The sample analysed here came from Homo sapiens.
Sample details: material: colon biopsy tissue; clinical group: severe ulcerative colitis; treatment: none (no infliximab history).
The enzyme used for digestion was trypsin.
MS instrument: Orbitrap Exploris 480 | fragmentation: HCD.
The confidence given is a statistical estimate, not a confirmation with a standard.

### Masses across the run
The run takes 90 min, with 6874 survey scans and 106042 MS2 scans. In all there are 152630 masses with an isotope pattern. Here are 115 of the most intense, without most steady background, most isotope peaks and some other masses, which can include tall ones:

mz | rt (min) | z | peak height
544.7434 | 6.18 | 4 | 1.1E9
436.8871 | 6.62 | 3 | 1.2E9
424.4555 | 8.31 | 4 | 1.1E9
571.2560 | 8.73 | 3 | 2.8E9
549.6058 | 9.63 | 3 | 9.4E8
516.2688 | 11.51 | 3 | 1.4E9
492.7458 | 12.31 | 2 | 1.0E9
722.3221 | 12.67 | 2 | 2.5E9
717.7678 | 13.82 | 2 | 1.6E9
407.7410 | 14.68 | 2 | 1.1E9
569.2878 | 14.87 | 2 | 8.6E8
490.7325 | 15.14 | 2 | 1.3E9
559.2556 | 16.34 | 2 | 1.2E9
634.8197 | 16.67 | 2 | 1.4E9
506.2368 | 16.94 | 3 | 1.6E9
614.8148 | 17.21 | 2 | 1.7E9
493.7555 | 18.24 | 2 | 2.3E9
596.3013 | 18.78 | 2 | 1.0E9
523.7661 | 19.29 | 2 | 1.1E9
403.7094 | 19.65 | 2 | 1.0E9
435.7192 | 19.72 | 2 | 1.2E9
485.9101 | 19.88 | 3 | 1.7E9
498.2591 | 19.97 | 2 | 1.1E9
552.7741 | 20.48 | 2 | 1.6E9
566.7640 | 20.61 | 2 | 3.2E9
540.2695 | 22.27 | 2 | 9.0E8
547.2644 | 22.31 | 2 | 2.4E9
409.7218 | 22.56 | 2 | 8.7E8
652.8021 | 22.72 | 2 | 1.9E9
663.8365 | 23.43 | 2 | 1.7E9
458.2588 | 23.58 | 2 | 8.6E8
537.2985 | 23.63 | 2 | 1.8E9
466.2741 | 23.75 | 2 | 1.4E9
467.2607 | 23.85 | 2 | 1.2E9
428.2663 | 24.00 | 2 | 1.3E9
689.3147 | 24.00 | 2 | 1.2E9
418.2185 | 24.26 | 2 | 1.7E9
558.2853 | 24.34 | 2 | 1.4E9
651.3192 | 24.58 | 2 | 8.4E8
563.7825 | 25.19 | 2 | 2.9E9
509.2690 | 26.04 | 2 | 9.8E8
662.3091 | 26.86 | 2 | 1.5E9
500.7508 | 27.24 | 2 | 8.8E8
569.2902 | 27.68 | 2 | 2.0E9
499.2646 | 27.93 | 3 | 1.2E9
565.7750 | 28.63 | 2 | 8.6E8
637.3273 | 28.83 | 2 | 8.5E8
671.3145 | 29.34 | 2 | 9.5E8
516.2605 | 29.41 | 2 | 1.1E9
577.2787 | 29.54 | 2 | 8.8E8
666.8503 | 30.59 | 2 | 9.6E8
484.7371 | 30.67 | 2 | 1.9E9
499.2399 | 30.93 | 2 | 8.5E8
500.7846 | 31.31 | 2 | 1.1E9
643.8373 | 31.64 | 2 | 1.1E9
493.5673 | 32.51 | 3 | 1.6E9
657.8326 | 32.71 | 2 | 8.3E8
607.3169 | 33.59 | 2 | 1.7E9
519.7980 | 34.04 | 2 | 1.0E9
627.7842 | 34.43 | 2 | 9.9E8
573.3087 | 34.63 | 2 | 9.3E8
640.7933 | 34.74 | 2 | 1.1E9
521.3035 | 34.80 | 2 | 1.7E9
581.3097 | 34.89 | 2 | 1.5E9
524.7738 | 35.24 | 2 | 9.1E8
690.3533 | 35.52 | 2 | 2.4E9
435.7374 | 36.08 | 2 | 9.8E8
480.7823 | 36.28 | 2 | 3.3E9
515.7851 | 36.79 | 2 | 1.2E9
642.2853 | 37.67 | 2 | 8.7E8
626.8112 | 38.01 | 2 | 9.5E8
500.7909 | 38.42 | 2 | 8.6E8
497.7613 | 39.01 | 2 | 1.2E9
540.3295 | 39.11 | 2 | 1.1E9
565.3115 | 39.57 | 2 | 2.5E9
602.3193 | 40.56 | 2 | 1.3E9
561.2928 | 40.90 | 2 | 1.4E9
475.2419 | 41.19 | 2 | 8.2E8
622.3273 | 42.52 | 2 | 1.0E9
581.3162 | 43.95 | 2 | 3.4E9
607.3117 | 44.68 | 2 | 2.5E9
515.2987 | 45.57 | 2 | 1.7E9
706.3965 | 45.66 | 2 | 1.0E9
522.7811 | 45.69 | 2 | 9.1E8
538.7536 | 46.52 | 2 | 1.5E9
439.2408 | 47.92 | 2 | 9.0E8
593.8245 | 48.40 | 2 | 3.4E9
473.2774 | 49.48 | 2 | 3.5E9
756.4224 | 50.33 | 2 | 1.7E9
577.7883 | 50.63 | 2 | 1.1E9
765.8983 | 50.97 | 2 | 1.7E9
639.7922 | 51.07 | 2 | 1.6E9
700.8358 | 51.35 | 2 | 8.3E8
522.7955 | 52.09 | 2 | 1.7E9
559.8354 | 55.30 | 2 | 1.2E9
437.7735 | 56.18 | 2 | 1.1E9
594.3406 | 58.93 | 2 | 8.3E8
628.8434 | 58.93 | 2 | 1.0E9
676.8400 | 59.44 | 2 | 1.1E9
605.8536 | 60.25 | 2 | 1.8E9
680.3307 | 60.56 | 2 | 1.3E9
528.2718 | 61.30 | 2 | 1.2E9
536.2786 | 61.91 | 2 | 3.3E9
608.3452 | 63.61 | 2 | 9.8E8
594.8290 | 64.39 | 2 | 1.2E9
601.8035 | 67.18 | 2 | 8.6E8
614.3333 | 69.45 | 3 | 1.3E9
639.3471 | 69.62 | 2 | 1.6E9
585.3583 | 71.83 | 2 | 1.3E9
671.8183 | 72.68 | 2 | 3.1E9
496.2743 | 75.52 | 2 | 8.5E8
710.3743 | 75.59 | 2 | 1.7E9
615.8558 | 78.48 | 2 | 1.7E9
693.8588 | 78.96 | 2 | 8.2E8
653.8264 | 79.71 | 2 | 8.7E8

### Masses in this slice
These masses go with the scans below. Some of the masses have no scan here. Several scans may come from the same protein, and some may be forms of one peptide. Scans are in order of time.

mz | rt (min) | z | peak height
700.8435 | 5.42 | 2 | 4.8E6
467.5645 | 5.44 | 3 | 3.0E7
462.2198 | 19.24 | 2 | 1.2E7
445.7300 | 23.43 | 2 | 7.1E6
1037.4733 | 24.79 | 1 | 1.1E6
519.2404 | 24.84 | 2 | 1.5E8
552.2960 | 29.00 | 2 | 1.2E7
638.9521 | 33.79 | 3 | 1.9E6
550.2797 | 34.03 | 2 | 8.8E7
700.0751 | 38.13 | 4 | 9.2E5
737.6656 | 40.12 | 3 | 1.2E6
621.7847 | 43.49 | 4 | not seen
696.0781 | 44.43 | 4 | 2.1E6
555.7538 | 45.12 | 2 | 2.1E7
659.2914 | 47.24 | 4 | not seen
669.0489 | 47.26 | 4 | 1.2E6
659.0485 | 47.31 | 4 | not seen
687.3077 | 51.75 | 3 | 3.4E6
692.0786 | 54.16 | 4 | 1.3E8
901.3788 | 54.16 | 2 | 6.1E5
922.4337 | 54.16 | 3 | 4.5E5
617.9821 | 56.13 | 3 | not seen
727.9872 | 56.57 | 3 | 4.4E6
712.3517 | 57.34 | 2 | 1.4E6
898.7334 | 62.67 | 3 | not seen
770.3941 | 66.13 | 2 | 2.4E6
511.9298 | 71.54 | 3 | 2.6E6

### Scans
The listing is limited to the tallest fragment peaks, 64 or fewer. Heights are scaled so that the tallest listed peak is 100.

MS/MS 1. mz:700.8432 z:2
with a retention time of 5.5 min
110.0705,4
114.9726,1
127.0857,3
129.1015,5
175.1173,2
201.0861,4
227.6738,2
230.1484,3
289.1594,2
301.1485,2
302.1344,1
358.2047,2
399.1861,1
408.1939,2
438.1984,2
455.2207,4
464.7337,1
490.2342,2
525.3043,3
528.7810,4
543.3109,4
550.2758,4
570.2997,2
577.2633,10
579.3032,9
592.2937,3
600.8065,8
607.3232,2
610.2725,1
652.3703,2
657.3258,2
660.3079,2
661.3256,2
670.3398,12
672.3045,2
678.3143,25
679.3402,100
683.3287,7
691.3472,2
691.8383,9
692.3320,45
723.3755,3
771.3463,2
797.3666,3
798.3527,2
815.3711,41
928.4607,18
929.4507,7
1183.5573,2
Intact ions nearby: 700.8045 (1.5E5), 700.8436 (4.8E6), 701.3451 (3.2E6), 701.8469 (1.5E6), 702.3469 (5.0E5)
Peak labels:
mz,ion
175.1173,y(1)
289.1594,y(3)
490.2342,y(5)
577.2633,y(6)
678.3143,y(7)
815.3711,y(8)
408.1939,y(8)^2
928.4607,y(9)
464.7337,y(9)^2
550.2758,y(10)^2
600.8065,y(11)^2
201.0861,b(2)
302.1344,b(3)
723.3755,b(6)
660.3079,y(7)-H2O
797.3666,y(8)-H2O
798.3527,y(8)-NH3
399.1861,y(8)-H2O^2
592.2937,y(11)-NH3^2
455.2207,b(4)-H2O
691.8383,precursor-H2O^2
692.3320,precursor-NH3^2
110.0705,immonium H
Rank 1: AETK(+43.01)LHTSNSGGR (prob. 0.90)
Protein: Marginal zone B- and B1-cell-specific protein (MZB1, Q8WU39)

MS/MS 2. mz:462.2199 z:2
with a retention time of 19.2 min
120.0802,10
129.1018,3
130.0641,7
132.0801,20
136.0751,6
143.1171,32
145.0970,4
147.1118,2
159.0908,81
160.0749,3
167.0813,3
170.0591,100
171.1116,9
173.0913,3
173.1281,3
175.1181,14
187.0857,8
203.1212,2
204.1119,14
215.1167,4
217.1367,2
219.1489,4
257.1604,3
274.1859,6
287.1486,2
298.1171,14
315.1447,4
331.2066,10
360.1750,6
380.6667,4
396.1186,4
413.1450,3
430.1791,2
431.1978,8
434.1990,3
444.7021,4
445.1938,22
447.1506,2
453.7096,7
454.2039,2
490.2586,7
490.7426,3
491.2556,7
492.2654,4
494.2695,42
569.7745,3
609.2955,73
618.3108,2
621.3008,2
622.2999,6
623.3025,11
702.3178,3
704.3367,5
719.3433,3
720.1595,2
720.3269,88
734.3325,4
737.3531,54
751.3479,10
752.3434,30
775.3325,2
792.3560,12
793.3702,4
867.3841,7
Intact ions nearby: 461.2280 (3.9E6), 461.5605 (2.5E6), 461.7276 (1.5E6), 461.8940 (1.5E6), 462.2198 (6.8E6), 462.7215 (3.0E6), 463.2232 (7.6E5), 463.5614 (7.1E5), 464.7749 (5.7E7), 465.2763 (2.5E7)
Peak labels:
mz,ion
175.1181,y(1)
274.1859,y(2)
331.2066,y(3)
494.2695,y(4)
609.2955,y(5)
737.3531,y(6)
315.1447,b(2)
257.1604,y(2)-NH3
719.3433,y(6)-H2O
720.3269,y(6)-NH3
360.1750,y(6)-H2O^2
298.1171,b(2)-NH3
413.1450,b(3)-NH3
287.1486,a(2)
453.7096,precursor-NH3^2
136.0751,immonium Y
159.0908,immonium W
Rank 1: WQDYGVR (prob. 0.99)
Protein: Marginal zone B- and B1-cell-specific protein (MZB1, Q8WU39)

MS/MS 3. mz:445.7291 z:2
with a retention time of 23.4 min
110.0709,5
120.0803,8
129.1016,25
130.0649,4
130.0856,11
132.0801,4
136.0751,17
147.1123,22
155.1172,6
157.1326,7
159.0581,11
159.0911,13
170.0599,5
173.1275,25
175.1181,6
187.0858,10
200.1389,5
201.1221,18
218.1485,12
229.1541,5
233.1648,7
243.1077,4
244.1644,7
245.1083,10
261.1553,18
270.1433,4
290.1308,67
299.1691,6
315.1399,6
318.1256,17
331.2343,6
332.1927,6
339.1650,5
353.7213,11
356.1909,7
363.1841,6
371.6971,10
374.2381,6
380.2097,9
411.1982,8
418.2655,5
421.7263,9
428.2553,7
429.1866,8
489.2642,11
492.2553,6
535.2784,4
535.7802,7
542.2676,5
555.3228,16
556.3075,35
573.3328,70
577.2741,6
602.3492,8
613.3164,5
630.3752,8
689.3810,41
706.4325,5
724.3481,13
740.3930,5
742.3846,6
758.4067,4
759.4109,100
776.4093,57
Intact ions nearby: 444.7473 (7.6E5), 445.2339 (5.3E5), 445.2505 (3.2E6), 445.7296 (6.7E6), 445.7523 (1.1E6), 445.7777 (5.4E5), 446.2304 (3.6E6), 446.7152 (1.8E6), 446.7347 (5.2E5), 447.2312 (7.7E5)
Peak labels:
mz,ion
147.1123,y(1)
218.1485,y(2)
331.2343,y(3)
573.3328,y(5)
759.4109,y(6)
380.2097,y(6)^2
318.1256,b(2)
129.1016,y(1)-H2O
130.0856,y(1)-NH3
200.1389,y(2)-H2O
201.1221,y(2)-NH3
556.3075,y(5)-NH3
742.3846,y(6)-NH3
371.6971,y(6)-NH3^2
290.1308,a(2)
243.1077,internal QN
299.1691,internal NLA
356.1909,internal QNL
429.1866,internal WQN
542.2676,internal WQNL
159.0911,immonium W
Rank 1: MWQNLAK (prob. 0.98)
Protein: Marginal zone B- and B1-cell-specific protein (MZB1, Q8WU39)

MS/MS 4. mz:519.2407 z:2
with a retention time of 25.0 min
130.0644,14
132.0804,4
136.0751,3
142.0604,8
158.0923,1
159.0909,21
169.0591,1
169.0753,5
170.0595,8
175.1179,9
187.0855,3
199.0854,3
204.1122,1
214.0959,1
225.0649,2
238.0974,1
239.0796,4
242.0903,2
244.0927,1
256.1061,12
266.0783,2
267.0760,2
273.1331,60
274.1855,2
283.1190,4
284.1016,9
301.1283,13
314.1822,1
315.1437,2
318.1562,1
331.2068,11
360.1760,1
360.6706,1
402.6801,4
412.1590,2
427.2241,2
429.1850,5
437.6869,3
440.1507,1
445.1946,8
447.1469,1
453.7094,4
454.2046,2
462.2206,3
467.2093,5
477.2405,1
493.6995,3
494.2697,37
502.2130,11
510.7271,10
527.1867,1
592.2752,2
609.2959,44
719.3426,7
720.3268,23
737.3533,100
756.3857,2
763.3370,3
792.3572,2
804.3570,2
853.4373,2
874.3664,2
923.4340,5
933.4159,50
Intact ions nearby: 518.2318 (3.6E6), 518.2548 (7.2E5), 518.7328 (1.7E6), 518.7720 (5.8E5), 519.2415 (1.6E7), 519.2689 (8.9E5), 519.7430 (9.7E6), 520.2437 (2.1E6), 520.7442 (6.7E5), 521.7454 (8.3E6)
Compared with scan 2, the neutral mass is about 114.04 Da heavier. Recurring here: that scan's y(1), y(2), y(3), y(4), y(5) and y(6). Shifted by that mass: scan 2's b(2) to 429.1850 (b(3) here).
Peak labels:
mz,ion
175.1179,y(1)
274.1855,y(2)
331.2068,y(3)
494.2697,y(4)
609.2959,y(5)
737.3533,y(6)
923.4340,y(7)
462.2206,y(7)^2
301.1283,b(2)
429.1850,b(3)
158.0923,y(1)-NH3
314.1822,y(3)-NH3
477.2405,y(4)-NH3
592.2752,y(5)-NH3
719.3426,y(6)-H2O
720.3268,y(6)-NH3
360.1760,y(6)-H2O^2
360.6706,y(6)-NH3^2
453.7094,y(7)-NH3^2
283.1190,b(2)-H2O
284.1016,b(2)-NH3
412.1590,b(3)-NH3
527.1867,b(4)-NH3
273.1331,a(2)
510.7271,precursor-NH3^2
244.0927,internal QD
315.1437,internal WQ
136.0751,immonium Y
159.0909,immonium W
Rank 1: NWQDYGVR (prob. 0.99)
Protein: Marginal zone B- and B1-cell-specific protein (MZB1, Q8WU39)

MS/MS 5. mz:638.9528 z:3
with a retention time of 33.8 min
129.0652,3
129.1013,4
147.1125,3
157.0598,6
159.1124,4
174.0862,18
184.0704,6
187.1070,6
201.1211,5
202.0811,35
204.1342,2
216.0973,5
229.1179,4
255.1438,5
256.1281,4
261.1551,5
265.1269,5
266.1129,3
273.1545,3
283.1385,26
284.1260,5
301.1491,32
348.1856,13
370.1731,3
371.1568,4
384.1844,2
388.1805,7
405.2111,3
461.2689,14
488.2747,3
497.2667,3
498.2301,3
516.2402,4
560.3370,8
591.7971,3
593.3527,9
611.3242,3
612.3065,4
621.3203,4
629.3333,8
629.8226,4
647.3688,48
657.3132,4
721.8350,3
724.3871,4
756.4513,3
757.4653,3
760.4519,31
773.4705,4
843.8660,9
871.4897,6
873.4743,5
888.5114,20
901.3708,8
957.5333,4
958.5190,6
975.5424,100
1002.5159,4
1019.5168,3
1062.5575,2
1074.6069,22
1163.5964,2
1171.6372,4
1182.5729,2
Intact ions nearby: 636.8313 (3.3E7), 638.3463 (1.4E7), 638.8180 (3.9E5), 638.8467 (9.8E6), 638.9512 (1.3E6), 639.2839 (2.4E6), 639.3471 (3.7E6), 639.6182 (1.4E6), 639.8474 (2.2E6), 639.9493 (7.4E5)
Peak labels:
mz,ion
593.3527,y(5)
724.3871,y(6)
1019.5168,y(9)
1182.5729,y(10)
591.7971,y(10)^2
657.3132,y(11)^2
721.8350,y(12)^2
843.8660,y(14)^2
901.3708,y(15)^2
229.1179,b(2)
201.1211,a(2)
Rank 1: LDDEEMYSAHMPAHLR (prob. 0.90)
Protein: Marginal zone B- and B1-cell-specific protein (MZB1, Q8WU39)

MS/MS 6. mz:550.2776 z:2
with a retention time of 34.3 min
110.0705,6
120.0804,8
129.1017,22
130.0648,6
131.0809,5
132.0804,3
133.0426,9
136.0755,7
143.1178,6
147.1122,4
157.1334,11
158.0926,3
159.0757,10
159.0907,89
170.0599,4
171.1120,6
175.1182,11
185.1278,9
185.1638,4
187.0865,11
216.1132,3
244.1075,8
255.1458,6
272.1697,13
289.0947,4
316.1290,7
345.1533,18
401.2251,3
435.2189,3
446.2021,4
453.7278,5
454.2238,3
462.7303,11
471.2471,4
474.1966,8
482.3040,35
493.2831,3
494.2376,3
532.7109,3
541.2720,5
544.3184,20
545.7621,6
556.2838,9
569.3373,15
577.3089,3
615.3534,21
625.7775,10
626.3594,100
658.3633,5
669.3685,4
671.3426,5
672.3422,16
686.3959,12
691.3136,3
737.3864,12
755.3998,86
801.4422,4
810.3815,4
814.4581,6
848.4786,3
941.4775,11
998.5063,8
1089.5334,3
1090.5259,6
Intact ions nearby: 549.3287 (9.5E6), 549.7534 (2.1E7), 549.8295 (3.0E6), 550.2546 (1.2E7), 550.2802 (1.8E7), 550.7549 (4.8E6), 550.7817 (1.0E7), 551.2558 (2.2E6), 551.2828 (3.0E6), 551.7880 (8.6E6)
Peak labels:
mz,ion
175.1182,y(1)
272.1697,y(2)
482.3040,y(4)
569.3373,y(5)
626.3594,y(6)
755.3998,y(7)
941.4775,y(8)
471.2471,y(8)^2
998.5063,y(9)
159.0757,b(2)
345.1533,b(3)
474.1966,b(4)
158.0926,y(1)-NH3
255.1458,y(2)-NH3
737.3864,y(7)-H2O
462.7303,y(8)-NH3^2
810.3815,b(8)-H2O
131.0809,a(2)
446.2021,a(4)
541.2720,precursor-H2O^2
216.1132,internal GW-CO
244.1075,internal GW
316.1290,internal WE
159.0907,immonium W
Rank 1: TGWEGSPLPR (prob. 0.99)
Protein: Inositol 1,4,5-triphosphate receptor associated 1 (IRAG1, Q9Y6F6)

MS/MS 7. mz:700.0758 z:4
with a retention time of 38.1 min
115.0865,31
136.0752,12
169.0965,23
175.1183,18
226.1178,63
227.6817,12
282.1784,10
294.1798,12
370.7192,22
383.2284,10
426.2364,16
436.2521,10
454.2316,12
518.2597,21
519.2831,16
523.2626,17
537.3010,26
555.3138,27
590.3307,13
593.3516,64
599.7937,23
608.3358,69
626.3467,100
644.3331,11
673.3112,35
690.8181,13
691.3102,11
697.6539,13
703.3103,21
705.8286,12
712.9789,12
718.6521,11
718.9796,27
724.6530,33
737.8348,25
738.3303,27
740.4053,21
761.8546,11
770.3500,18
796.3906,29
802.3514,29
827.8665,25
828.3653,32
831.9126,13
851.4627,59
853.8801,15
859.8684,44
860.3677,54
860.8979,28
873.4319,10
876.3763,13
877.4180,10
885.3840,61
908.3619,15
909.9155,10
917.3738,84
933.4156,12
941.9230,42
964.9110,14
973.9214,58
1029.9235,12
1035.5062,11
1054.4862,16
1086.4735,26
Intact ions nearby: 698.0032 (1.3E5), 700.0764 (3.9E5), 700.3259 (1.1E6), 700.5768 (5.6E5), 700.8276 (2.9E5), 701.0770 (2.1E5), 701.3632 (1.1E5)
Peak labels:
mz,ion
175.1183,y(1)
593.3516,y(5)
1035.5062,y(9)
518.2597,y(9)^2
599.7937,y(10)^2
673.3112,y(11)^2
737.8348,y(12)^2
802.3514,y(13)^2
859.8684,y(14)^2
917.3738,y(15)^2
973.9214,y(16)^2
1086.4735,y(18)^2
724.6530,y(18)^3
169.0965,b(2)
282.1784,b(3)
383.2284,b(4)
555.3138,b(6)
626.3467,b(7)
851.4627,b(9)
705.8286,y(12)-CH4SO^2
770.3500,y(13)-CH4SO^2
827.8665,y(14)-CH4SO^2
885.3840,y(15)-CH4SO^2
908.3619,y(15)-H2O^2
941.9230,y(16)-CH4SO^2
964.9110,y(16)-H2O^2
436.2521,b(5)-H2O
537.3010,b(6)-H2O
608.3358,b(7)-H2O
226.1178,internal PQ
454.2316,internal PQLD
136.0752,immonium Y
738.3303,y(12)^2 13C
828.3653,y(14)-CH4SO^2 13C
860.3677,y(14)^2 13C
Rank 1: APLTATAPQLDDEEM(+15.99)YSAHM(+15.99)PAHLR (prob. 0.95)
Protein: Marginal zone B- and B1-cell-specific protein (MZB1, Q8WU39)

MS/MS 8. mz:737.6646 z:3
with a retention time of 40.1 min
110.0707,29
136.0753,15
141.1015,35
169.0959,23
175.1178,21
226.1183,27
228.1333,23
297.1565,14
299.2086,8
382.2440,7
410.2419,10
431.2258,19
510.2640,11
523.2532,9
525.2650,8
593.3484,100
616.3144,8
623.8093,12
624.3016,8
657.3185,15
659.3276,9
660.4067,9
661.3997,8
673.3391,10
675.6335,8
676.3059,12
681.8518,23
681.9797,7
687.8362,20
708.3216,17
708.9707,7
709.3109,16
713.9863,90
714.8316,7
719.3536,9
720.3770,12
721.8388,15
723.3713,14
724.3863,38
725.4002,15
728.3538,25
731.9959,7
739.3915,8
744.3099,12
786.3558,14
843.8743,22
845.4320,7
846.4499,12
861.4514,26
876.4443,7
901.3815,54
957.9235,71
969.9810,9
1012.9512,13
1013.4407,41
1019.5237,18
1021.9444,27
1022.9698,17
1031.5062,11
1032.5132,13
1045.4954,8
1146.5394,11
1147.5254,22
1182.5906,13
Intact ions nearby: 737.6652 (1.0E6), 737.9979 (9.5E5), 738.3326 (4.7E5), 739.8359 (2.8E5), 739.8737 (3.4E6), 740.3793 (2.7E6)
Compared with scan 5, the neutral mass is about 296.14 Da heavier. Recurring here: scan 5's y(5), y(6), y(9), y(10), y(11)^2, y(12)^2, y(14)^2 and y(15)^2. Shifted by that mass: scan 5's b(2) to 525.2650 (b(5) here).
Peak labels:
mz,ion
175.1178,y(1)
593.3484,y(5)
724.3863,y(6)
861.4514,y(7)
431.2258,y(7)^2
1019.5237,y(9)
510.2640,y(9)^2
1182.5906,y(10)
657.3185,y(11)^2
721.8388,y(12)^2
786.3558,y(13)^2
843.8743,y(14)^2
901.3815,y(15)^2
957.9235,y(16)^2
1021.9444,y(17)^2
713.9863,y(18)^3
169.0959,b(2)
297.1565,b(3)
410.2419,b(4)
525.2650,b(5)
744.3099,b(13)^2
1012.9512,y(17)-H2O^2
1013.4407,y(17)-NH3^2
141.1015,a(2)
382.2440,a(4)
731.9959,precursor-NH3^3
226.1183,internal PQ
110.0707,immonium H
136.0753,immonium Y
Rank 1: APQLDDEEMYSAHMPAHLR (prob. 0.99)
Protein: Marginal zone B- and B1-cell-specific protein (MZB1, Q8WU39)

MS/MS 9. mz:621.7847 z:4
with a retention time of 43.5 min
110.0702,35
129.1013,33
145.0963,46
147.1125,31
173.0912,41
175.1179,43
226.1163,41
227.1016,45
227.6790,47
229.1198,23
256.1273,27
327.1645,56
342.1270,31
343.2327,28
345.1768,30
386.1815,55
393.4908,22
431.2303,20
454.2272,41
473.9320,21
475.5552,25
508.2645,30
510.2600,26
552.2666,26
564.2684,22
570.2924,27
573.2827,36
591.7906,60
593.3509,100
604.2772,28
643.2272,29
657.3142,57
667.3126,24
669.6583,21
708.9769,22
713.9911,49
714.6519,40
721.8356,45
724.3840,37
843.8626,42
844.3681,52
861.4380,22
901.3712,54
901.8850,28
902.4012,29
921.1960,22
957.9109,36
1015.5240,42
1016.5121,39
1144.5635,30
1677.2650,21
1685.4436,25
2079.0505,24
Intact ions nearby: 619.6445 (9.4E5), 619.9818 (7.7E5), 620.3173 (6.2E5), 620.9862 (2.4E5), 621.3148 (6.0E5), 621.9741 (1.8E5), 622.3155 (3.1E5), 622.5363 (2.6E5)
Relative to scan 8, the neutral mass is about 273.14 Da heavier. Shared peaks include scan 8's y(7)^2, y(9)^2, y(11)^2, y(12)^2, y(14)^2, y(15)^2, y(16)^2 and y(18)^3. Shifted by that mass: that scan's b(3) to 570.2924 (b(6) here).
Peak labels:
mz,ion
175.1179,y(1)
593.3509,y(5)
724.3840,y(6)
861.4380,y(7)
431.2303,y(7)^2
510.2600,y(9)^2
591.7906,y(10)^2
657.3142,y(11)^2
721.8356,y(12)^2
843.8626,y(14)^2
901.3712,y(15)^2
957.9109,y(16)^2
713.9911,y(18)^3
173.0912,b(2)
345.1768,b(4)
570.2924,b(6)
256.1273,b(3)-H2O
327.1645,b(4)-H2O
552.2666,b(6)-H2O
145.0963,a(2)
226.1163,internal PQ
454.2272,internal PQLD
110.0702,immonium H
844.3681,y(14)^2 13C
Rank 1: TATAPQLDDEEMYSAHMPAHLR (prob. 0.99)
Protein: Marginal zone B- and B1-cell-specific protein (MZB1, Q8WU39)

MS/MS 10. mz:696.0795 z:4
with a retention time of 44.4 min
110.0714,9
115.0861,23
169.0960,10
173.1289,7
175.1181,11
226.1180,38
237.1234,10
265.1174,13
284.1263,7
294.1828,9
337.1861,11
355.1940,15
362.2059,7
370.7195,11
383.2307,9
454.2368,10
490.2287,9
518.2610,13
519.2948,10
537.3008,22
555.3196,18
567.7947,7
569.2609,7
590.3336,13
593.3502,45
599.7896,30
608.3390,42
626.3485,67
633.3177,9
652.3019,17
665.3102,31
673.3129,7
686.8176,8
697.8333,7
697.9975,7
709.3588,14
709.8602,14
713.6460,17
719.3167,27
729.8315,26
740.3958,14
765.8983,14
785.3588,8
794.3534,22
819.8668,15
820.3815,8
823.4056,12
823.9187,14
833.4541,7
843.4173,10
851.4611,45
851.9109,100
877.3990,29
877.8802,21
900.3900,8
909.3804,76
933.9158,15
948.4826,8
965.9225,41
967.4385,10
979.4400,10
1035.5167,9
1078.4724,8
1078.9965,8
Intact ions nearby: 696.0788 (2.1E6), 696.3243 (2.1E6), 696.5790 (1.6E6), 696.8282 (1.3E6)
Compared with scan 7, this peptide measures about 15.99 Da lighter. Shared peaks include that scan's b(6), b(7), b(9), y(1), y(5), y(9), y(9)^2 and y(10)^2. Shifted by that mass, divided by the ion's charge: scan 7's y(11)^2 to 665.3102, y(12)^2 to 729.8315, y(13)^2 to 794.3534, y(15)^2 to 909.3804, y(16)^2 to 965.9225.
Peak labels:
mz,ion
175.1181,y(1)
593.3502,y(5)
948.4826,y(8)
1035.5167,y(9)
518.2610,y(9)^2
599.7896,y(10)^2
665.3102,y(11)^2
729.8315,y(12)^2
794.3534,y(13)^2
909.3804,y(15)^2
965.9225,y(16)^2
1078.4724,y(18)^2
719.3167,y(18)^3
169.0960,b(2)
383.2307,b(4)
555.3196,b(6)
626.3485,b(7)
851.4611,b(9)
567.7947,y(10)-CH4SO^2
697.8333,y(12)-CH4SO^2
785.3588,y(13)-H2O^2
537.3008,b(6)-H2O
608.3390,b(7)-H2O
833.4541,b(9)-H2O
226.1180,internal PQ
110.0714,immonium H
Rank 1: APLTATAPQLDDEEMYSAHM(+15.99)PAHLR (prob. 0.98)
Protein: Marginal zone B- and B1-cell-specific protein (MZB1, Q8WU39)

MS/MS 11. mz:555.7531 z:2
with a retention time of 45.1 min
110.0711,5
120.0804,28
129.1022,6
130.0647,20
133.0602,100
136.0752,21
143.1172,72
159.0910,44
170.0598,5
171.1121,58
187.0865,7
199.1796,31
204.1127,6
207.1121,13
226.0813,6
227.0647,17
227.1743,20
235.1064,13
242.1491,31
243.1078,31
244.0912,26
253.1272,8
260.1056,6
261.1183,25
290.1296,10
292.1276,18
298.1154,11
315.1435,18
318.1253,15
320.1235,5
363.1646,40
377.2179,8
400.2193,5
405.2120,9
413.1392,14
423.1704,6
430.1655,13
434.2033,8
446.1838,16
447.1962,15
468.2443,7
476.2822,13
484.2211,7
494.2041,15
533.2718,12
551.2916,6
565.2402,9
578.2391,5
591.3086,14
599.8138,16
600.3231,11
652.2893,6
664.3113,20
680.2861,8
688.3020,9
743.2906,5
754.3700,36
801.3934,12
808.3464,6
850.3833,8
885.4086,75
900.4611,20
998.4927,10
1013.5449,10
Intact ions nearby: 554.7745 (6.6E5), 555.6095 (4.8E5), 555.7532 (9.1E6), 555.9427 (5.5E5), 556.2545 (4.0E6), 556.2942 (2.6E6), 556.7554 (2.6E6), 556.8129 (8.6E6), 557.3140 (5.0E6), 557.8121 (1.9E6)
Peak labels:
mz,ion
133.0602,y(1)
261.1183,y(2)
447.1962,y(3)
578.2391,y(4)
171.1121,b(2)
242.1491,b(3)
405.2120,b(4)
533.2718,b(5)
664.3113,b(6)
850.3833,b(7)
243.1078,y(2)-H2O
244.0912,y(2)-NH3
143.1172,a(2)
377.2179,a(4)
363.1646,internal AYQ
423.1704,internal YQM
446.1838,internal QMW
494.2041,internal AYQM
136.0752,immonium Y
159.0910,immonium W
Rank 1: AVAYQMWQN (prob. 0.99)
Protein: Marginal zone B- and B1-cell-specific protein (MZB1, Q8WU39)

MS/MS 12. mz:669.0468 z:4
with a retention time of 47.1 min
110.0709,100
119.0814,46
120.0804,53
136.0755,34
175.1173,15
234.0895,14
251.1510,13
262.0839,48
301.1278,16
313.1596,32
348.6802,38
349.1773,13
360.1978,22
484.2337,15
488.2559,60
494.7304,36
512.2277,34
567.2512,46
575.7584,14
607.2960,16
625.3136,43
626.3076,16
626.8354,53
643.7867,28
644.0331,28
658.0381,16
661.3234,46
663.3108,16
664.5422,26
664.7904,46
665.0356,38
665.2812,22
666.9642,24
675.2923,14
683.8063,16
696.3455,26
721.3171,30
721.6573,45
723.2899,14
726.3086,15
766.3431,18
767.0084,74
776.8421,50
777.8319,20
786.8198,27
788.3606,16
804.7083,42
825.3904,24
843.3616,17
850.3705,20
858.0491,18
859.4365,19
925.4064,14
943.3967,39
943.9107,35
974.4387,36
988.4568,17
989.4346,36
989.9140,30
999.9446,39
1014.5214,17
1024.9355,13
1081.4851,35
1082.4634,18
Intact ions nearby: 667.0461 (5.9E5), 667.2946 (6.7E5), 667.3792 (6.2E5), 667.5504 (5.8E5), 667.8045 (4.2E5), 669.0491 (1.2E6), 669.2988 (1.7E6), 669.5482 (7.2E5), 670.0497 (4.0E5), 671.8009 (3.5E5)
Peak labels:
mz,ion
175.1173,y(1)
360.1978,y(3)
488.2559,y(4)
625.3136,y(5)
313.1596,y(5)^2
696.3455,y(6)
348.6802,y(6)^2
825.3904,y(7)
988.4568,y(8)
494.7304,y(8)^2
683.8063,y(11)^2
776.8421,y(13)^2
850.3705,y(14)^2
567.2512,y(14)^3
943.3967,y(16)^2
999.9446,y(17)^2
666.9642,y(17)^3
1081.4851,y(18)^2
721.3171,y(18)^3
767.0084,y(19)^3
804.7083,y(20)^3
858.0491,y(21)^3
643.7867,y(21)^4
262.0839,b(2)
512.2277,b(4)
675.2923,b(5)
788.3606,b(6)
974.4387,b(8)
786.8198,b(13)^2
843.3616,b(14)^2
1024.9355,b(17)^2
234.0895,a(2)
484.2337,a(4)
664.5422,precursor-H2O^4
664.7904,precursor-NH3^4
251.1510,internal LH
301.1278,internal HY
110.0709,immonium H
120.0804,immonium F
136.0755,immonium Y
644.0331,y(21)^4 13C
665.0356,precursor-NH3^4 13C
665.2812,precursor-NH3^4 13C2
721.6573,y(18)^3 13C
Rank 1: TC(+57.02)LHYLGEFGEDQIYEAHQQGR + a sodium ion in place of a proton (+21.982 Da) (site open) (prob. 0.90)
Protein: Marginal zone B- and B1-cell-specific protein (MZB1, Q8WU39)

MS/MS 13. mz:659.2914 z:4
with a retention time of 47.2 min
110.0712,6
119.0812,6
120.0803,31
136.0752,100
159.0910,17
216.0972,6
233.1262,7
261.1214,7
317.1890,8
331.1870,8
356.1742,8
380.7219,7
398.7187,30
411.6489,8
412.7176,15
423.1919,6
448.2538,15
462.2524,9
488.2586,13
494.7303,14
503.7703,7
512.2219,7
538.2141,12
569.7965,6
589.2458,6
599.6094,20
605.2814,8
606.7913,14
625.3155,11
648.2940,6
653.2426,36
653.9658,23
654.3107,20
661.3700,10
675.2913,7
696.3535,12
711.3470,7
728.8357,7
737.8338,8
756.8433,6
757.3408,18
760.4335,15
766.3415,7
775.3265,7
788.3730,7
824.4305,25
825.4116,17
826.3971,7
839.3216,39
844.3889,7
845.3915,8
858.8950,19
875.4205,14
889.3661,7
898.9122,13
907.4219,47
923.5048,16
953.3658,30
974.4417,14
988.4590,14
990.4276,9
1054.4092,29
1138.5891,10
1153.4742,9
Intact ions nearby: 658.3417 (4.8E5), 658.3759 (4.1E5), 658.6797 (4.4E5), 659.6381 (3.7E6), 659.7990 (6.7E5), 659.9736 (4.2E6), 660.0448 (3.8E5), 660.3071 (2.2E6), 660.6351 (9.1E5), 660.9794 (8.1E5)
Relative to scan 12, this peptide measures about 39.02 Da lighter. Shared peaks include scan 12's b(5), b(6), b(8), y(4), y(5), y(6), y(8) and y(8)^2. Shifted by that mass, divided by the ion's charge: that scan's y(13)^2 to 757.3408, y(17)^3 to 653.9658.
Peak labels:
mz,ion
488.2586,y(4)
625.3155,y(5)
696.3535,y(6)
988.4590,y(8)
494.7303,y(8)^2
606.7913,y(10)^2
728.8357,y(12)^2
757.3408,y(13)^2
653.9658,y(17)^3
512.2219,b(4)
675.2913,b(5)
788.3730,b(6)
845.3915,b(7)
974.4417,b(8)
110.0712,immonium H
120.0803,immonium F
136.0752,immonium Y
Rank 1: TC(+57.02)LHYLGEFGEDQ(-17.03)IYEAHQQGR (prob. 0.75)
Protein: Marginal zone B- and B1-cell-specific protein (MZB1, Q8WU39), if the peptide is right

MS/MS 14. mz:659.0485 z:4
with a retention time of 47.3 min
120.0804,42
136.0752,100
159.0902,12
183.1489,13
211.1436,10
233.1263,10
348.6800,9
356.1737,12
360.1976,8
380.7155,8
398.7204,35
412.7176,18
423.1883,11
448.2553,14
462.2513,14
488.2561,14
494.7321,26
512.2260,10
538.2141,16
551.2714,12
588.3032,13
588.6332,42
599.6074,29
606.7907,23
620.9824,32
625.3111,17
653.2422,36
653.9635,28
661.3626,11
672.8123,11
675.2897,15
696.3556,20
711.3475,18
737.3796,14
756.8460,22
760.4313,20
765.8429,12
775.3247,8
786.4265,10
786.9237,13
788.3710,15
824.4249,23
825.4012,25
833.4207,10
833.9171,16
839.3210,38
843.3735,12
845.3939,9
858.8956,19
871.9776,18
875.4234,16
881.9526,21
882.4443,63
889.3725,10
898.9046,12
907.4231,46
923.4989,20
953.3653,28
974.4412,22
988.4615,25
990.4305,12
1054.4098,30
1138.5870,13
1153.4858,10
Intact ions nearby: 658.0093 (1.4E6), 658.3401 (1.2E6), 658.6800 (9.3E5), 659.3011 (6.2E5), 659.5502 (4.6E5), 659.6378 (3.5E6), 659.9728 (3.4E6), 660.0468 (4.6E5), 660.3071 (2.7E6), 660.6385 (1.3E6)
Against scan 12, the neutral mass is about 39.99 Da lighter. Recurring here: scan 12's y(3), y(4), y(5), y(6), y(6)^2, y(7), y(8) and y(8)^2. Moved by the same mass, divided by the ion's charge: scan 12's y(13)^2 to 756.8460.
Peak labels:
mz,ion
360.1976,y(3)
488.2561,y(4)
625.3111,y(5)
696.3556,y(6)
348.6800,y(6)^2
825.4012,y(7)
988.4615,y(8)
494.7321,y(8)^2
551.2714,y(9)^2
672.8123,y(11)^2
756.8460,y(13)^2
512.2260,b(4)
675.2897,b(5)
788.3710,b(6)
845.3939,b(7)
974.4412,b(8)
606.7907,y(10)-NH3^2
120.0804,immonium F
136.0752,immonium Y
Rank 1: TC(+57.02)LHYLGEFGE(-18.01)DQIYEAHQQGR (prob. 0.70); or TC(+57.02)LHYLGEFGED(-18.01)QIYEAHQQGR (prob. 0.10)
Protein: Marginal zone B- and B1-cell-specific protein (MZB1, Q8WU39), if the peptide is right

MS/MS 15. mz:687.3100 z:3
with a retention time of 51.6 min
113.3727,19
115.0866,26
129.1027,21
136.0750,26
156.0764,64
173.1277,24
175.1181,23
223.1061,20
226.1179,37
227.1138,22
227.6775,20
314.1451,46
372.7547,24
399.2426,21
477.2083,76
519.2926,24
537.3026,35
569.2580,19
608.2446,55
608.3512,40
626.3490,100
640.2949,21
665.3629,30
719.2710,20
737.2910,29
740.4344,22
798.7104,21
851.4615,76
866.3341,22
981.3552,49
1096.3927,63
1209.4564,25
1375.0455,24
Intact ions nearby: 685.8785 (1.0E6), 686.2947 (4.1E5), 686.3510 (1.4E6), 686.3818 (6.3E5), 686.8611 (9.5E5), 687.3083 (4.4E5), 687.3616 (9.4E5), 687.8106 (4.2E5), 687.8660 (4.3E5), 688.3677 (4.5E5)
Against scan 10, the neutral mass is about 721.38 Da lighter. Recurring here: scan 10's b(7) and b(9). Shifted by that mass: that scan's y(9) to 314.1451 (y(3) here).
Peak labels:
mz,ion
156.0764,y(1)
227.1138,y(2)
314.1451,y(3)
477.2083,y(4)
608.2446,y(5)
737.2910,y(6)
866.3341,y(7)
981.3552,y(8)
1096.3927,y(9)
626.3490,b(7)
851.4615,b(9)
537.3026,b(6)-H2O
226.1179,internal PQ
569.2580,internal PQLDD
136.0750,immonium Y
Rank 1: APLTATAPQLDDEEMYSAH (prob. 0.99)
Protein: Marginal zone B- and B1-cell-specific protein (MZB1, Q8WU39)

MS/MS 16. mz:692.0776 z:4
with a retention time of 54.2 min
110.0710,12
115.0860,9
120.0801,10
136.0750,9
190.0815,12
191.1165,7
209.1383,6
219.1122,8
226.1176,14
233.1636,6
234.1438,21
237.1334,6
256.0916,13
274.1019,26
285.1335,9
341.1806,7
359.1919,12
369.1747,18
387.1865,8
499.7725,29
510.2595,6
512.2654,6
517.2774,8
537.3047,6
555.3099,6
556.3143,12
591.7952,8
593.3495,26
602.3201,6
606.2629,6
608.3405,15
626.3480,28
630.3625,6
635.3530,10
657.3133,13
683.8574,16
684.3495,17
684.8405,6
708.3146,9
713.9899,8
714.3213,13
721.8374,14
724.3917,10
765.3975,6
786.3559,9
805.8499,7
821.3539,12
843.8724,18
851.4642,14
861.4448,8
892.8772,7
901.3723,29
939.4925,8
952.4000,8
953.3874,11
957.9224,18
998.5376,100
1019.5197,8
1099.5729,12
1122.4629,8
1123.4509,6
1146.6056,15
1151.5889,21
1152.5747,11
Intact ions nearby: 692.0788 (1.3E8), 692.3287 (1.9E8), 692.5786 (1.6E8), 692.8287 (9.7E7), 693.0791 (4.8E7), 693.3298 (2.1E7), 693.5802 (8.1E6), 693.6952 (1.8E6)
Relative to scan 10, the neutral mass is about 16.01 Da lighter. The peaks in common include scan 10's b(6), b(7), b(9) and y(5). Shifted by that mass, divided by the ion's charge: scan 10's y(9) to 1019.5197, y(9)^2 to 510.2595, y(10)^2 to 591.7952, y(11)^2 to 657.3133, y(12)^2 to 721.8374.
Peak labels:
mz,ion
593.3495,y(5)
724.3917,y(6)
861.4448,y(7)
1019.5197,y(9)
510.2595,y(9)^2
591.7952,y(10)^2
657.3133,y(11)^2
721.8374,y(12)^2
786.3559,y(13)^2
843.8724,y(14)^2
901.3723,y(15)^2
957.9224,y(16)^2
713.9899,y(18)^3
555.3099,b(6)
626.3480,b(7)
851.4642,b(9)
892.8772,y(15)-NH3^2
537.3047,b(6)-H2O
608.3405,b(7)-H2O
341.1806,internal ATAP
110.0710,immonium H
136.0750,immonium Y
714.3213,y(18)^3 13C
Rank 1: APLTATAPQLDDEEMYSAHMPAHLR (prob. 0.99)
Protein: Marginal zone B- and B1-cell-specific protein (MZB1, Q8WU39)

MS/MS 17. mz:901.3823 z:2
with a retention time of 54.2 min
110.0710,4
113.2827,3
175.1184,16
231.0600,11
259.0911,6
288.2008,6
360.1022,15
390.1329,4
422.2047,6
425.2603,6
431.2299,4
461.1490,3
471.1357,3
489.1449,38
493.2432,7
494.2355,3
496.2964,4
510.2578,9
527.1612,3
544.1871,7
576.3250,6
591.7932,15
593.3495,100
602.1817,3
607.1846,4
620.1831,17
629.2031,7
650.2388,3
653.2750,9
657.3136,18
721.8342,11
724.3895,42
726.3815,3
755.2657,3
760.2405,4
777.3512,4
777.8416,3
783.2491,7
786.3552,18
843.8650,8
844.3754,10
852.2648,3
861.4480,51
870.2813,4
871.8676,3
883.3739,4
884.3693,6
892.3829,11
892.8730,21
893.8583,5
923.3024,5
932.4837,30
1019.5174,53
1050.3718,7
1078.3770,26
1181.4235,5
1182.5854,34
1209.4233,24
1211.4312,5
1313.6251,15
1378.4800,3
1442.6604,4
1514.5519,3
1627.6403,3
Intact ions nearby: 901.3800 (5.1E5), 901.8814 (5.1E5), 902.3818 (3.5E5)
Relative to scan 5, this peptide measures about 113.09 Da lighter. Shared peaks include that scan's y(5), y(6), y(9), y(10), y(10)^2, y(11)^2, y(12)^2 and y(14)^2.
Peak labels:
mz,ion
175.1184,y(1)
288.2008,y(2)
425.2603,y(3)
496.2964,y(4)
593.3495,y(5)
724.3895,y(6)
861.4480,y(7)
431.2299,y(7)^2
932.4837,y(8)
1019.5174,y(9)
510.2578,y(9)^2
1182.5854,y(10)
591.7932,y(10)^2
1313.6251,y(11)
657.3136,y(11)^2
1442.6604,y(12)
721.8342,y(12)^2
786.3552,y(13)^2
843.8650,y(14)^2
231.0600,b(2)
360.1022,b(3)
489.1449,b(4)
620.1831,b(5)
783.2491,b(6)
870.2813,b(7)
1078.3770,b(9)
1209.4233,b(10)
1514.5519,b(13)
1627.6403,b(14)
576.3250,y(5)-NH3
777.3512,y(13)-H2O^2
777.8416,y(13)-NH3^2
471.1357,b(4)-H2O
852.2648,b(7)-H2O
923.3024,b(8)-H2O
461.1490,a(4)
1181.4235,a(10)
892.3829,precursor-H2O^2
892.8730,precursor-NH3^2
259.0911,internal EE
390.1329,internal EEM
110.0710,immonium H
Rank 1: DDEEMYSAHMPAHLR (prob. 0.99)
Protein: Marginal zone B- and B1-cell-specific protein (MZB1, Q8WU39)

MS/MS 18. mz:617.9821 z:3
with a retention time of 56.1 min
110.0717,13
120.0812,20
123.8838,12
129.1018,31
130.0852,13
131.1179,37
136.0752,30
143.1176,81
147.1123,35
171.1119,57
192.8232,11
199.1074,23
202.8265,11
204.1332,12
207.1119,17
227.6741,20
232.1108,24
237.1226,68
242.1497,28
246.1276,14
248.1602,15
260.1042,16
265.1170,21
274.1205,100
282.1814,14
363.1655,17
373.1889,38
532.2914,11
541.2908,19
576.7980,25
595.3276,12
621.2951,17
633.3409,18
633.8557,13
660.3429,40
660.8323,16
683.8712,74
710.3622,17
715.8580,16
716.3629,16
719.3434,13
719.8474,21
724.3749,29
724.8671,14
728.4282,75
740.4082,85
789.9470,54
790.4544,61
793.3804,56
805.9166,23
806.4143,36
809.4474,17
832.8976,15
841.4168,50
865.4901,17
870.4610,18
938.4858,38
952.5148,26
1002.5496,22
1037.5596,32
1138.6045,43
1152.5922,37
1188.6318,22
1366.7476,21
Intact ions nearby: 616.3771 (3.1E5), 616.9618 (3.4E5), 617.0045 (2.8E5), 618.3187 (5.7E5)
Against scan 11, this peptide measures about 741.43 Da heavier. The peaks in common include scan 11's b(2) and b(3). Shifted by that mass: that scan's y(2) to 1002.5496 (y(9) here), y(3) to 1188.6318 (y(10) here).
Peak labels:
mz,ion
147.1123,y(1)
248.1602,y(2)
1002.5496,y(9)
1188.6318,y(10)
660.3429,y(11)^2
724.3749,y(12)^2
805.9166,y(13)^2
841.4168,y(14)^2
171.1119,b(2)
242.1497,b(3)
129.1018,y(1)-H2O
130.0852,y(1)-NH3
715.8580,y(12)-NH3^2
832.8976,y(14)-NH3^2
143.1176,a(2)
363.1655,internal AYQ
136.0752,immonium Y
716.3629,y(12)-NH3^2 13C
806.4143,y(13)^2 13C
Rank 1: AVAYQMWQNLAKAETK (prob. 0.99)
Protein: Marginal zone B- and B1-cell-specific protein (MZB1, Q8WU39)
Likely also present: IC(+57.02)VITLAESHPVLQSGK (3+), giving y(2) 204.1332, b(2) 274.1205, b(3) 373.1889, y(7) 728.4282, y(8) 865.4901, y(9) 952.5148, y(11) 1152.5922

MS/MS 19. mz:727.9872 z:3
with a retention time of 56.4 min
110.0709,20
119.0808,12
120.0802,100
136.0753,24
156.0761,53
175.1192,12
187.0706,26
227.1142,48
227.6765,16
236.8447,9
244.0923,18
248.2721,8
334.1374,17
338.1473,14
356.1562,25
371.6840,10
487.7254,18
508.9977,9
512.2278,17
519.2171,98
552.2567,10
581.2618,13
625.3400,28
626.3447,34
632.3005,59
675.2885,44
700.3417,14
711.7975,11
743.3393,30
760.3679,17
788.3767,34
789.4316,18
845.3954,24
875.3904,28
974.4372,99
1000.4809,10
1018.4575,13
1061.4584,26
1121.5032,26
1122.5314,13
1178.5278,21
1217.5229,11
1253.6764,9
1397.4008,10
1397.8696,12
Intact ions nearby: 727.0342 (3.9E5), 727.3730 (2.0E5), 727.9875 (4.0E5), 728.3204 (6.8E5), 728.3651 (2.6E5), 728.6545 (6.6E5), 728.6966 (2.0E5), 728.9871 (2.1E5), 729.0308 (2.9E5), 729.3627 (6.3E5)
Relative to scan 12, the neutral mass is about 491.22 Da lighter. The peaks in common include that scan's b(4), b(5), b(6) and b(8).
Peak labels:
mz,ion
156.0761,y(1)
227.1142,y(2)
356.1562,y(3)
519.2171,y(4)
632.3005,y(5)
760.3679,y(6)
875.3904,y(7)
1061.4584,y(9)
512.2278,b(4)
675.2885,b(5)
338.1473,b(5)^2
788.3767,b(6)
845.3954,b(7)
974.4372,b(8)
487.7254,b(8)^2
1121.5032,b(9)
1178.5278,b(10)
711.7975,b(12)^2
743.3393,y(6)-NH3
371.6840,y(6)-H2O^2
552.2567,b(9)-H2O^2
187.0706,internal GE
244.0923,internal DQ
334.1374,internal GEF
110.0709,immonium H
120.0802,immonium F
136.0753,immonium Y
Rank 1: TC(+57.02)LHYLGEFGEDQIYEAH (prob. 0.99)
Protein: Marginal zone B- and B1-cell-specific protein (MZB1, Q8WU39)

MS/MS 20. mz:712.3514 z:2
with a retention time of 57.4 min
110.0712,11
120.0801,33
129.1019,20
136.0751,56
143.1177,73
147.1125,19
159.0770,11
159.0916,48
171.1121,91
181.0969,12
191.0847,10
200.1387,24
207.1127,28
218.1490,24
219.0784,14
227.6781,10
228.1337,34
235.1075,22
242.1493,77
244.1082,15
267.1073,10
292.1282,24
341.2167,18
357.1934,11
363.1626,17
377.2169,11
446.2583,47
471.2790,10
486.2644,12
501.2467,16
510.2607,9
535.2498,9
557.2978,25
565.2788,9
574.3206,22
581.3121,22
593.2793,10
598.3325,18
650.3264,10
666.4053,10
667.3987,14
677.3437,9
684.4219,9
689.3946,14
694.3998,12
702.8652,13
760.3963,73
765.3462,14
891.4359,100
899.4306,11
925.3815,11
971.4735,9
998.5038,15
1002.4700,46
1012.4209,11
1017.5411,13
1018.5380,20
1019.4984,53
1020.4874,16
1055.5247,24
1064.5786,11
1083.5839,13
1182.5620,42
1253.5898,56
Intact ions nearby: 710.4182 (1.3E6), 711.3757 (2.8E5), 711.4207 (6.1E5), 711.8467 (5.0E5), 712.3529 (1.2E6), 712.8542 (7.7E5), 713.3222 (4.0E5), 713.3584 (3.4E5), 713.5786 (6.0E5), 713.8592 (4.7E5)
Against scan 11, this peptide measures about 313.20 Da heavier. The peaks in common include that scan's b(2) and b(3). Moved by the same mass: that scan's y(1) to 446.2583 (y(4) here), y(2) to 574.3206 (y(5) here), y(3) to 760.3963 (y(6) here), y(4) to 891.4359 (y(7) here).
Peak labels:
mz,ion
147.1125,y(1)
218.1490,y(2)
446.2583,y(4)
574.3206,y(5)
760.3963,y(6)
891.4359,y(7)
1019.4984,y(8)
1182.5620,y(9)
1253.5898,y(10)
171.1121,b(2)
242.1493,b(3)
129.1019,y(1)-H2O
200.1387,y(2)-H2O
557.2978,y(5)-NH3
1002.4700,y(8)-NH3
143.1177,a(2)
207.1127,internal AY-CO
235.1075,internal AY
292.1282,internal YQ
363.1626,internal AYQ
136.0751,immonium Y
159.0916,immonium W
Rank 1: AVAYQMWQN(+0.98)LAK (prob. 0.95)
Protein: Marginal zone B- and B1-cell-specific protein (MZB1, Q8WU39)

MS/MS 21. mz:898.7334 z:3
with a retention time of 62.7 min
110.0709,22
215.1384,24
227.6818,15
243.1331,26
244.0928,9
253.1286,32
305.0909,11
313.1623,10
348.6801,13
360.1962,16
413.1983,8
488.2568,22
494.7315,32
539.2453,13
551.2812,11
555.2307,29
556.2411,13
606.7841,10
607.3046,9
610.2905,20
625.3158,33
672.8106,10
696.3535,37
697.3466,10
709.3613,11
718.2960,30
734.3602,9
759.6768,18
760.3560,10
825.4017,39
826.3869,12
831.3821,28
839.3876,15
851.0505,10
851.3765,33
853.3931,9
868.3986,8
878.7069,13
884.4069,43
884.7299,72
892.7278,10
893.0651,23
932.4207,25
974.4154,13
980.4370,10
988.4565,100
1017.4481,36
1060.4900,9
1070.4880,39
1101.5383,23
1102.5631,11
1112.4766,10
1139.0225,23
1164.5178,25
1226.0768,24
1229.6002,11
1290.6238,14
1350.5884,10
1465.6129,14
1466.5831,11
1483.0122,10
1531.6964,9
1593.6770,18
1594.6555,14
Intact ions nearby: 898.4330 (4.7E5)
Against scan 12, this peptide measures about 21.02 Da heavier. Recurring here: that scan's y(4), y(5), y(5)^2, y(6), y(6)^2, y(7), y(8) and y(8)^2.
Peak labels:
mz,ion
360.1962,y(3)
488.2568,y(4)
625.3158,y(5)
313.1623,y(5)^2
696.3535,y(6)
348.6801,y(6)^2
825.4017,y(7)
413.1983,y(7)^2
988.4565,y(8)
494.7315,y(8)^2
1101.5383,y(9)
551.2812,y(9)^2
1229.6002,y(10)
672.8106,y(11)^2
839.3876,y(14)^2
932.4207,y(16)^2
1070.4880,y(18)^2
1139.0225,y(19)^2
759.6768,y(19)^3
305.0909,b(2)
555.2307,b(4)
718.2960,b(5)
831.3821,b(6)
1017.4481,b(8)
1164.5178,b(9)
1350.5884,b(11)
1465.6129,b(12)
1593.6770,b(13)
606.7841,y(10)-NH3^2
980.4370,y(17)-NH3^2
892.7278,precursor-H2O^3
893.0651,precursor-NH3^3
244.0928,internal DQ
110.0709,immonium H
Rank 1: (+43.01)-TC(+57.02)LHYLGEFGEDQIYEAHQQGR (prob. 0.85)
Protein: Marginal zone B- and B1-cell-specific protein (MZB1, Q8WU39)

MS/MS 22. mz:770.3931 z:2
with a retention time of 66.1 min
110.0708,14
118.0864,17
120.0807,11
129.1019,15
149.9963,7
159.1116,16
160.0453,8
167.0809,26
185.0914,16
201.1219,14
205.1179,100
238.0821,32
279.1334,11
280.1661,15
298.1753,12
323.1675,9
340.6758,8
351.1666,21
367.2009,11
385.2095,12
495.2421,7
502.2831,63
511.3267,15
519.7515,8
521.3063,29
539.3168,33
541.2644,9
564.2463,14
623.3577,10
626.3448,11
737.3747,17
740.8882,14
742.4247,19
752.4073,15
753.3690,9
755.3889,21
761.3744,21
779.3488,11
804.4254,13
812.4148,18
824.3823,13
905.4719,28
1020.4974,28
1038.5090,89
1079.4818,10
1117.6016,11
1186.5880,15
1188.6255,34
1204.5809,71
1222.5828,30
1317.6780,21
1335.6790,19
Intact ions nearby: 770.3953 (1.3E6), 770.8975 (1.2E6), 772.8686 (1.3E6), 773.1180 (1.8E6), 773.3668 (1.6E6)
Peak labels:
mz,ion
118.0864,y(1)
205.1179,y(2)
502.2831,y(5)
539.3168,b(6)
626.3448,b(7)
755.3889,b(8)
812.4148,b(9)
1038.5090,b(11)
1222.5828,b(13)
1335.6790,b(14)
521.3063,b(6)-H2O
737.3747,b(8)-H2O
1020.4974,b(11)-H2O
1204.5809,b(13)-H2O
1317.6780,b(14)-H2O
167.0809,internal PS-H2O
185.0914,internal PS
201.1219,internal LS
280.1661,internal PSI-H2O
298.1753,internal PSI
385.2095,internal PSIS
541.2644,internal PGLSEG
Rank 1: LTGPGLSEGPEPSISV (prob. 0.99)
Protein: Marginal zone B- and B1-cell-specific protein (MZB1, Q8WU39)

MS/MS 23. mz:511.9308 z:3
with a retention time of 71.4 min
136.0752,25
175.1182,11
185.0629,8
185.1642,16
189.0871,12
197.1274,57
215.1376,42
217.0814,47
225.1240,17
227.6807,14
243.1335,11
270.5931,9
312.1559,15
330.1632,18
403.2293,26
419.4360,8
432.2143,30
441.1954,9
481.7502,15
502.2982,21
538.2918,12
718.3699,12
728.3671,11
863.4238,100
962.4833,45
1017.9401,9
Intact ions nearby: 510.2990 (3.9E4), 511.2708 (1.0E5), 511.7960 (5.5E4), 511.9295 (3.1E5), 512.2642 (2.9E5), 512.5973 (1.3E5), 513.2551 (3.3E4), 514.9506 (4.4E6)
Peak labels:
mz,ion
175.1182,y(1)
403.2293,y(3)
502.2982,y(4)
863.4238,y(7)
432.2143,y(7)^2
962.4833,y(8)
481.7502,y(8)^2
538.2918,y(9)^2
243.1335,b(2)
330.1632,b(3)
225.1240,b(2)-H2O
312.1559,b(3)-H2O
441.1954,b(4)-H2O
215.1376,a(2)
189.0871,internal SE-CO
217.0814,internal SE
136.0752,immonium Y
Rank 1: ELSELVYT(-18.01)DVLDR (prob. 0.30); or ELSELVYTD(-18.01)VLDR (prob. 0.25)
Protein: Marginal zone B- and B1-cell-specific protein (MZB1, Q8WU39), if the peptide is right

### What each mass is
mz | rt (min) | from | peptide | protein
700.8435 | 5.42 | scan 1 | AETK(+43.01)LHTSNSGGR | MZB1
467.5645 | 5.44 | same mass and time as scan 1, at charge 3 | AETK(+43.01)LHTSNSGGR | MZB1
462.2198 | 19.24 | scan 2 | WQDYGVR | MZB1
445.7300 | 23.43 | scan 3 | MWQNLAK | MZB1
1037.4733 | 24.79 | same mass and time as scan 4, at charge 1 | NWQDYGVR | MZB1
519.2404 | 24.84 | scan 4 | NWQDYGVR | MZB1
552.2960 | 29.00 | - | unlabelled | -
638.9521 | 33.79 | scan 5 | LDDEEMYSAHMPAHLR | MZB1
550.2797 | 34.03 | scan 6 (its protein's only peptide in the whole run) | TGWEGSPLPR | IRAG1 (rests on one peptide)
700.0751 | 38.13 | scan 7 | APLTATAPQLDDEEM(+15.99)YSAHM(+15.99)PAHLR | MZB1
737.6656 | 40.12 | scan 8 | APQLDDEEMYSAHMPAHLR | MZB1
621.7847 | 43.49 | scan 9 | TATAPQLDDEEMYSAHMPAHLR | MZB1
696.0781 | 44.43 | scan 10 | APLTATAPQLDDEEMYSAHM(+15.99)PAHLR | MZB1
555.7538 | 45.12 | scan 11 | AVAYQMWQN | MZB1
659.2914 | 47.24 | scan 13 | TC(+57.02)LHYLGEFGEDQ(-17.03)IYEAHQQGR (uncertain) | MZB1, if the peptide is right
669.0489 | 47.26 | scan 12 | TC(+57.02)LHYLGEFGEDQIYEAHQQGR and a sodium ion in place of a proton (+21.982 Da), position not fixed by the fragments | MZB1
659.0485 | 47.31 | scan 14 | TC(+57.02)LHYLGEFGE(-18.01)DQIYEAHQQGR (uncertain) | MZB1, if the peptide is right
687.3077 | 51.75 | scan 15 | APLTATAPQLDDEEMYSAH | MZB1
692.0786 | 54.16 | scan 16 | APLTATAPQLDDEEMYSAHMPAHLR | MZB1
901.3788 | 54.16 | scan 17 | DDEEMYSAHMPAHLR | MZB1
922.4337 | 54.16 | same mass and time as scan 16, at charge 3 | APLTATAPQLDDEEMYSAHMPAHLR | MZB1
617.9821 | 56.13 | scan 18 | AVAYQMWQNLAKAETK | MZB1
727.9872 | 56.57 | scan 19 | TC(+57.02)LHYLGEFGEDQIYEAH | MZB1
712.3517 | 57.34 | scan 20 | AVAYQMWQN(+0.98)LAK | MZB1
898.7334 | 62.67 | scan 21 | (+43.01)-TC(+57.02)LHYLGEFGEDQIYEAHQQGR | MZB1
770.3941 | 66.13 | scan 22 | LTGPGLSEGPEPSISV | MZB1
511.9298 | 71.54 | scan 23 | ELSELVYT(-18.01)DVLDR (only a guess) | MZB1, if the peptide is right

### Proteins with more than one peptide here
- Scans 1, 2, 3, 4, 5, 7, 8, 9, 10, 11, 12, 15, 16, 17, 18, 19, 20, 21 and 22: 16 peptides of Marginal zone B- and B1-cell-specific protein (MZB1, Q8WU39). These scans cover residues 25-49, 55-79, 98-105, 113-128 and 142-163 of its 189 residues. Scans 13, 14 and 23 may belong here too.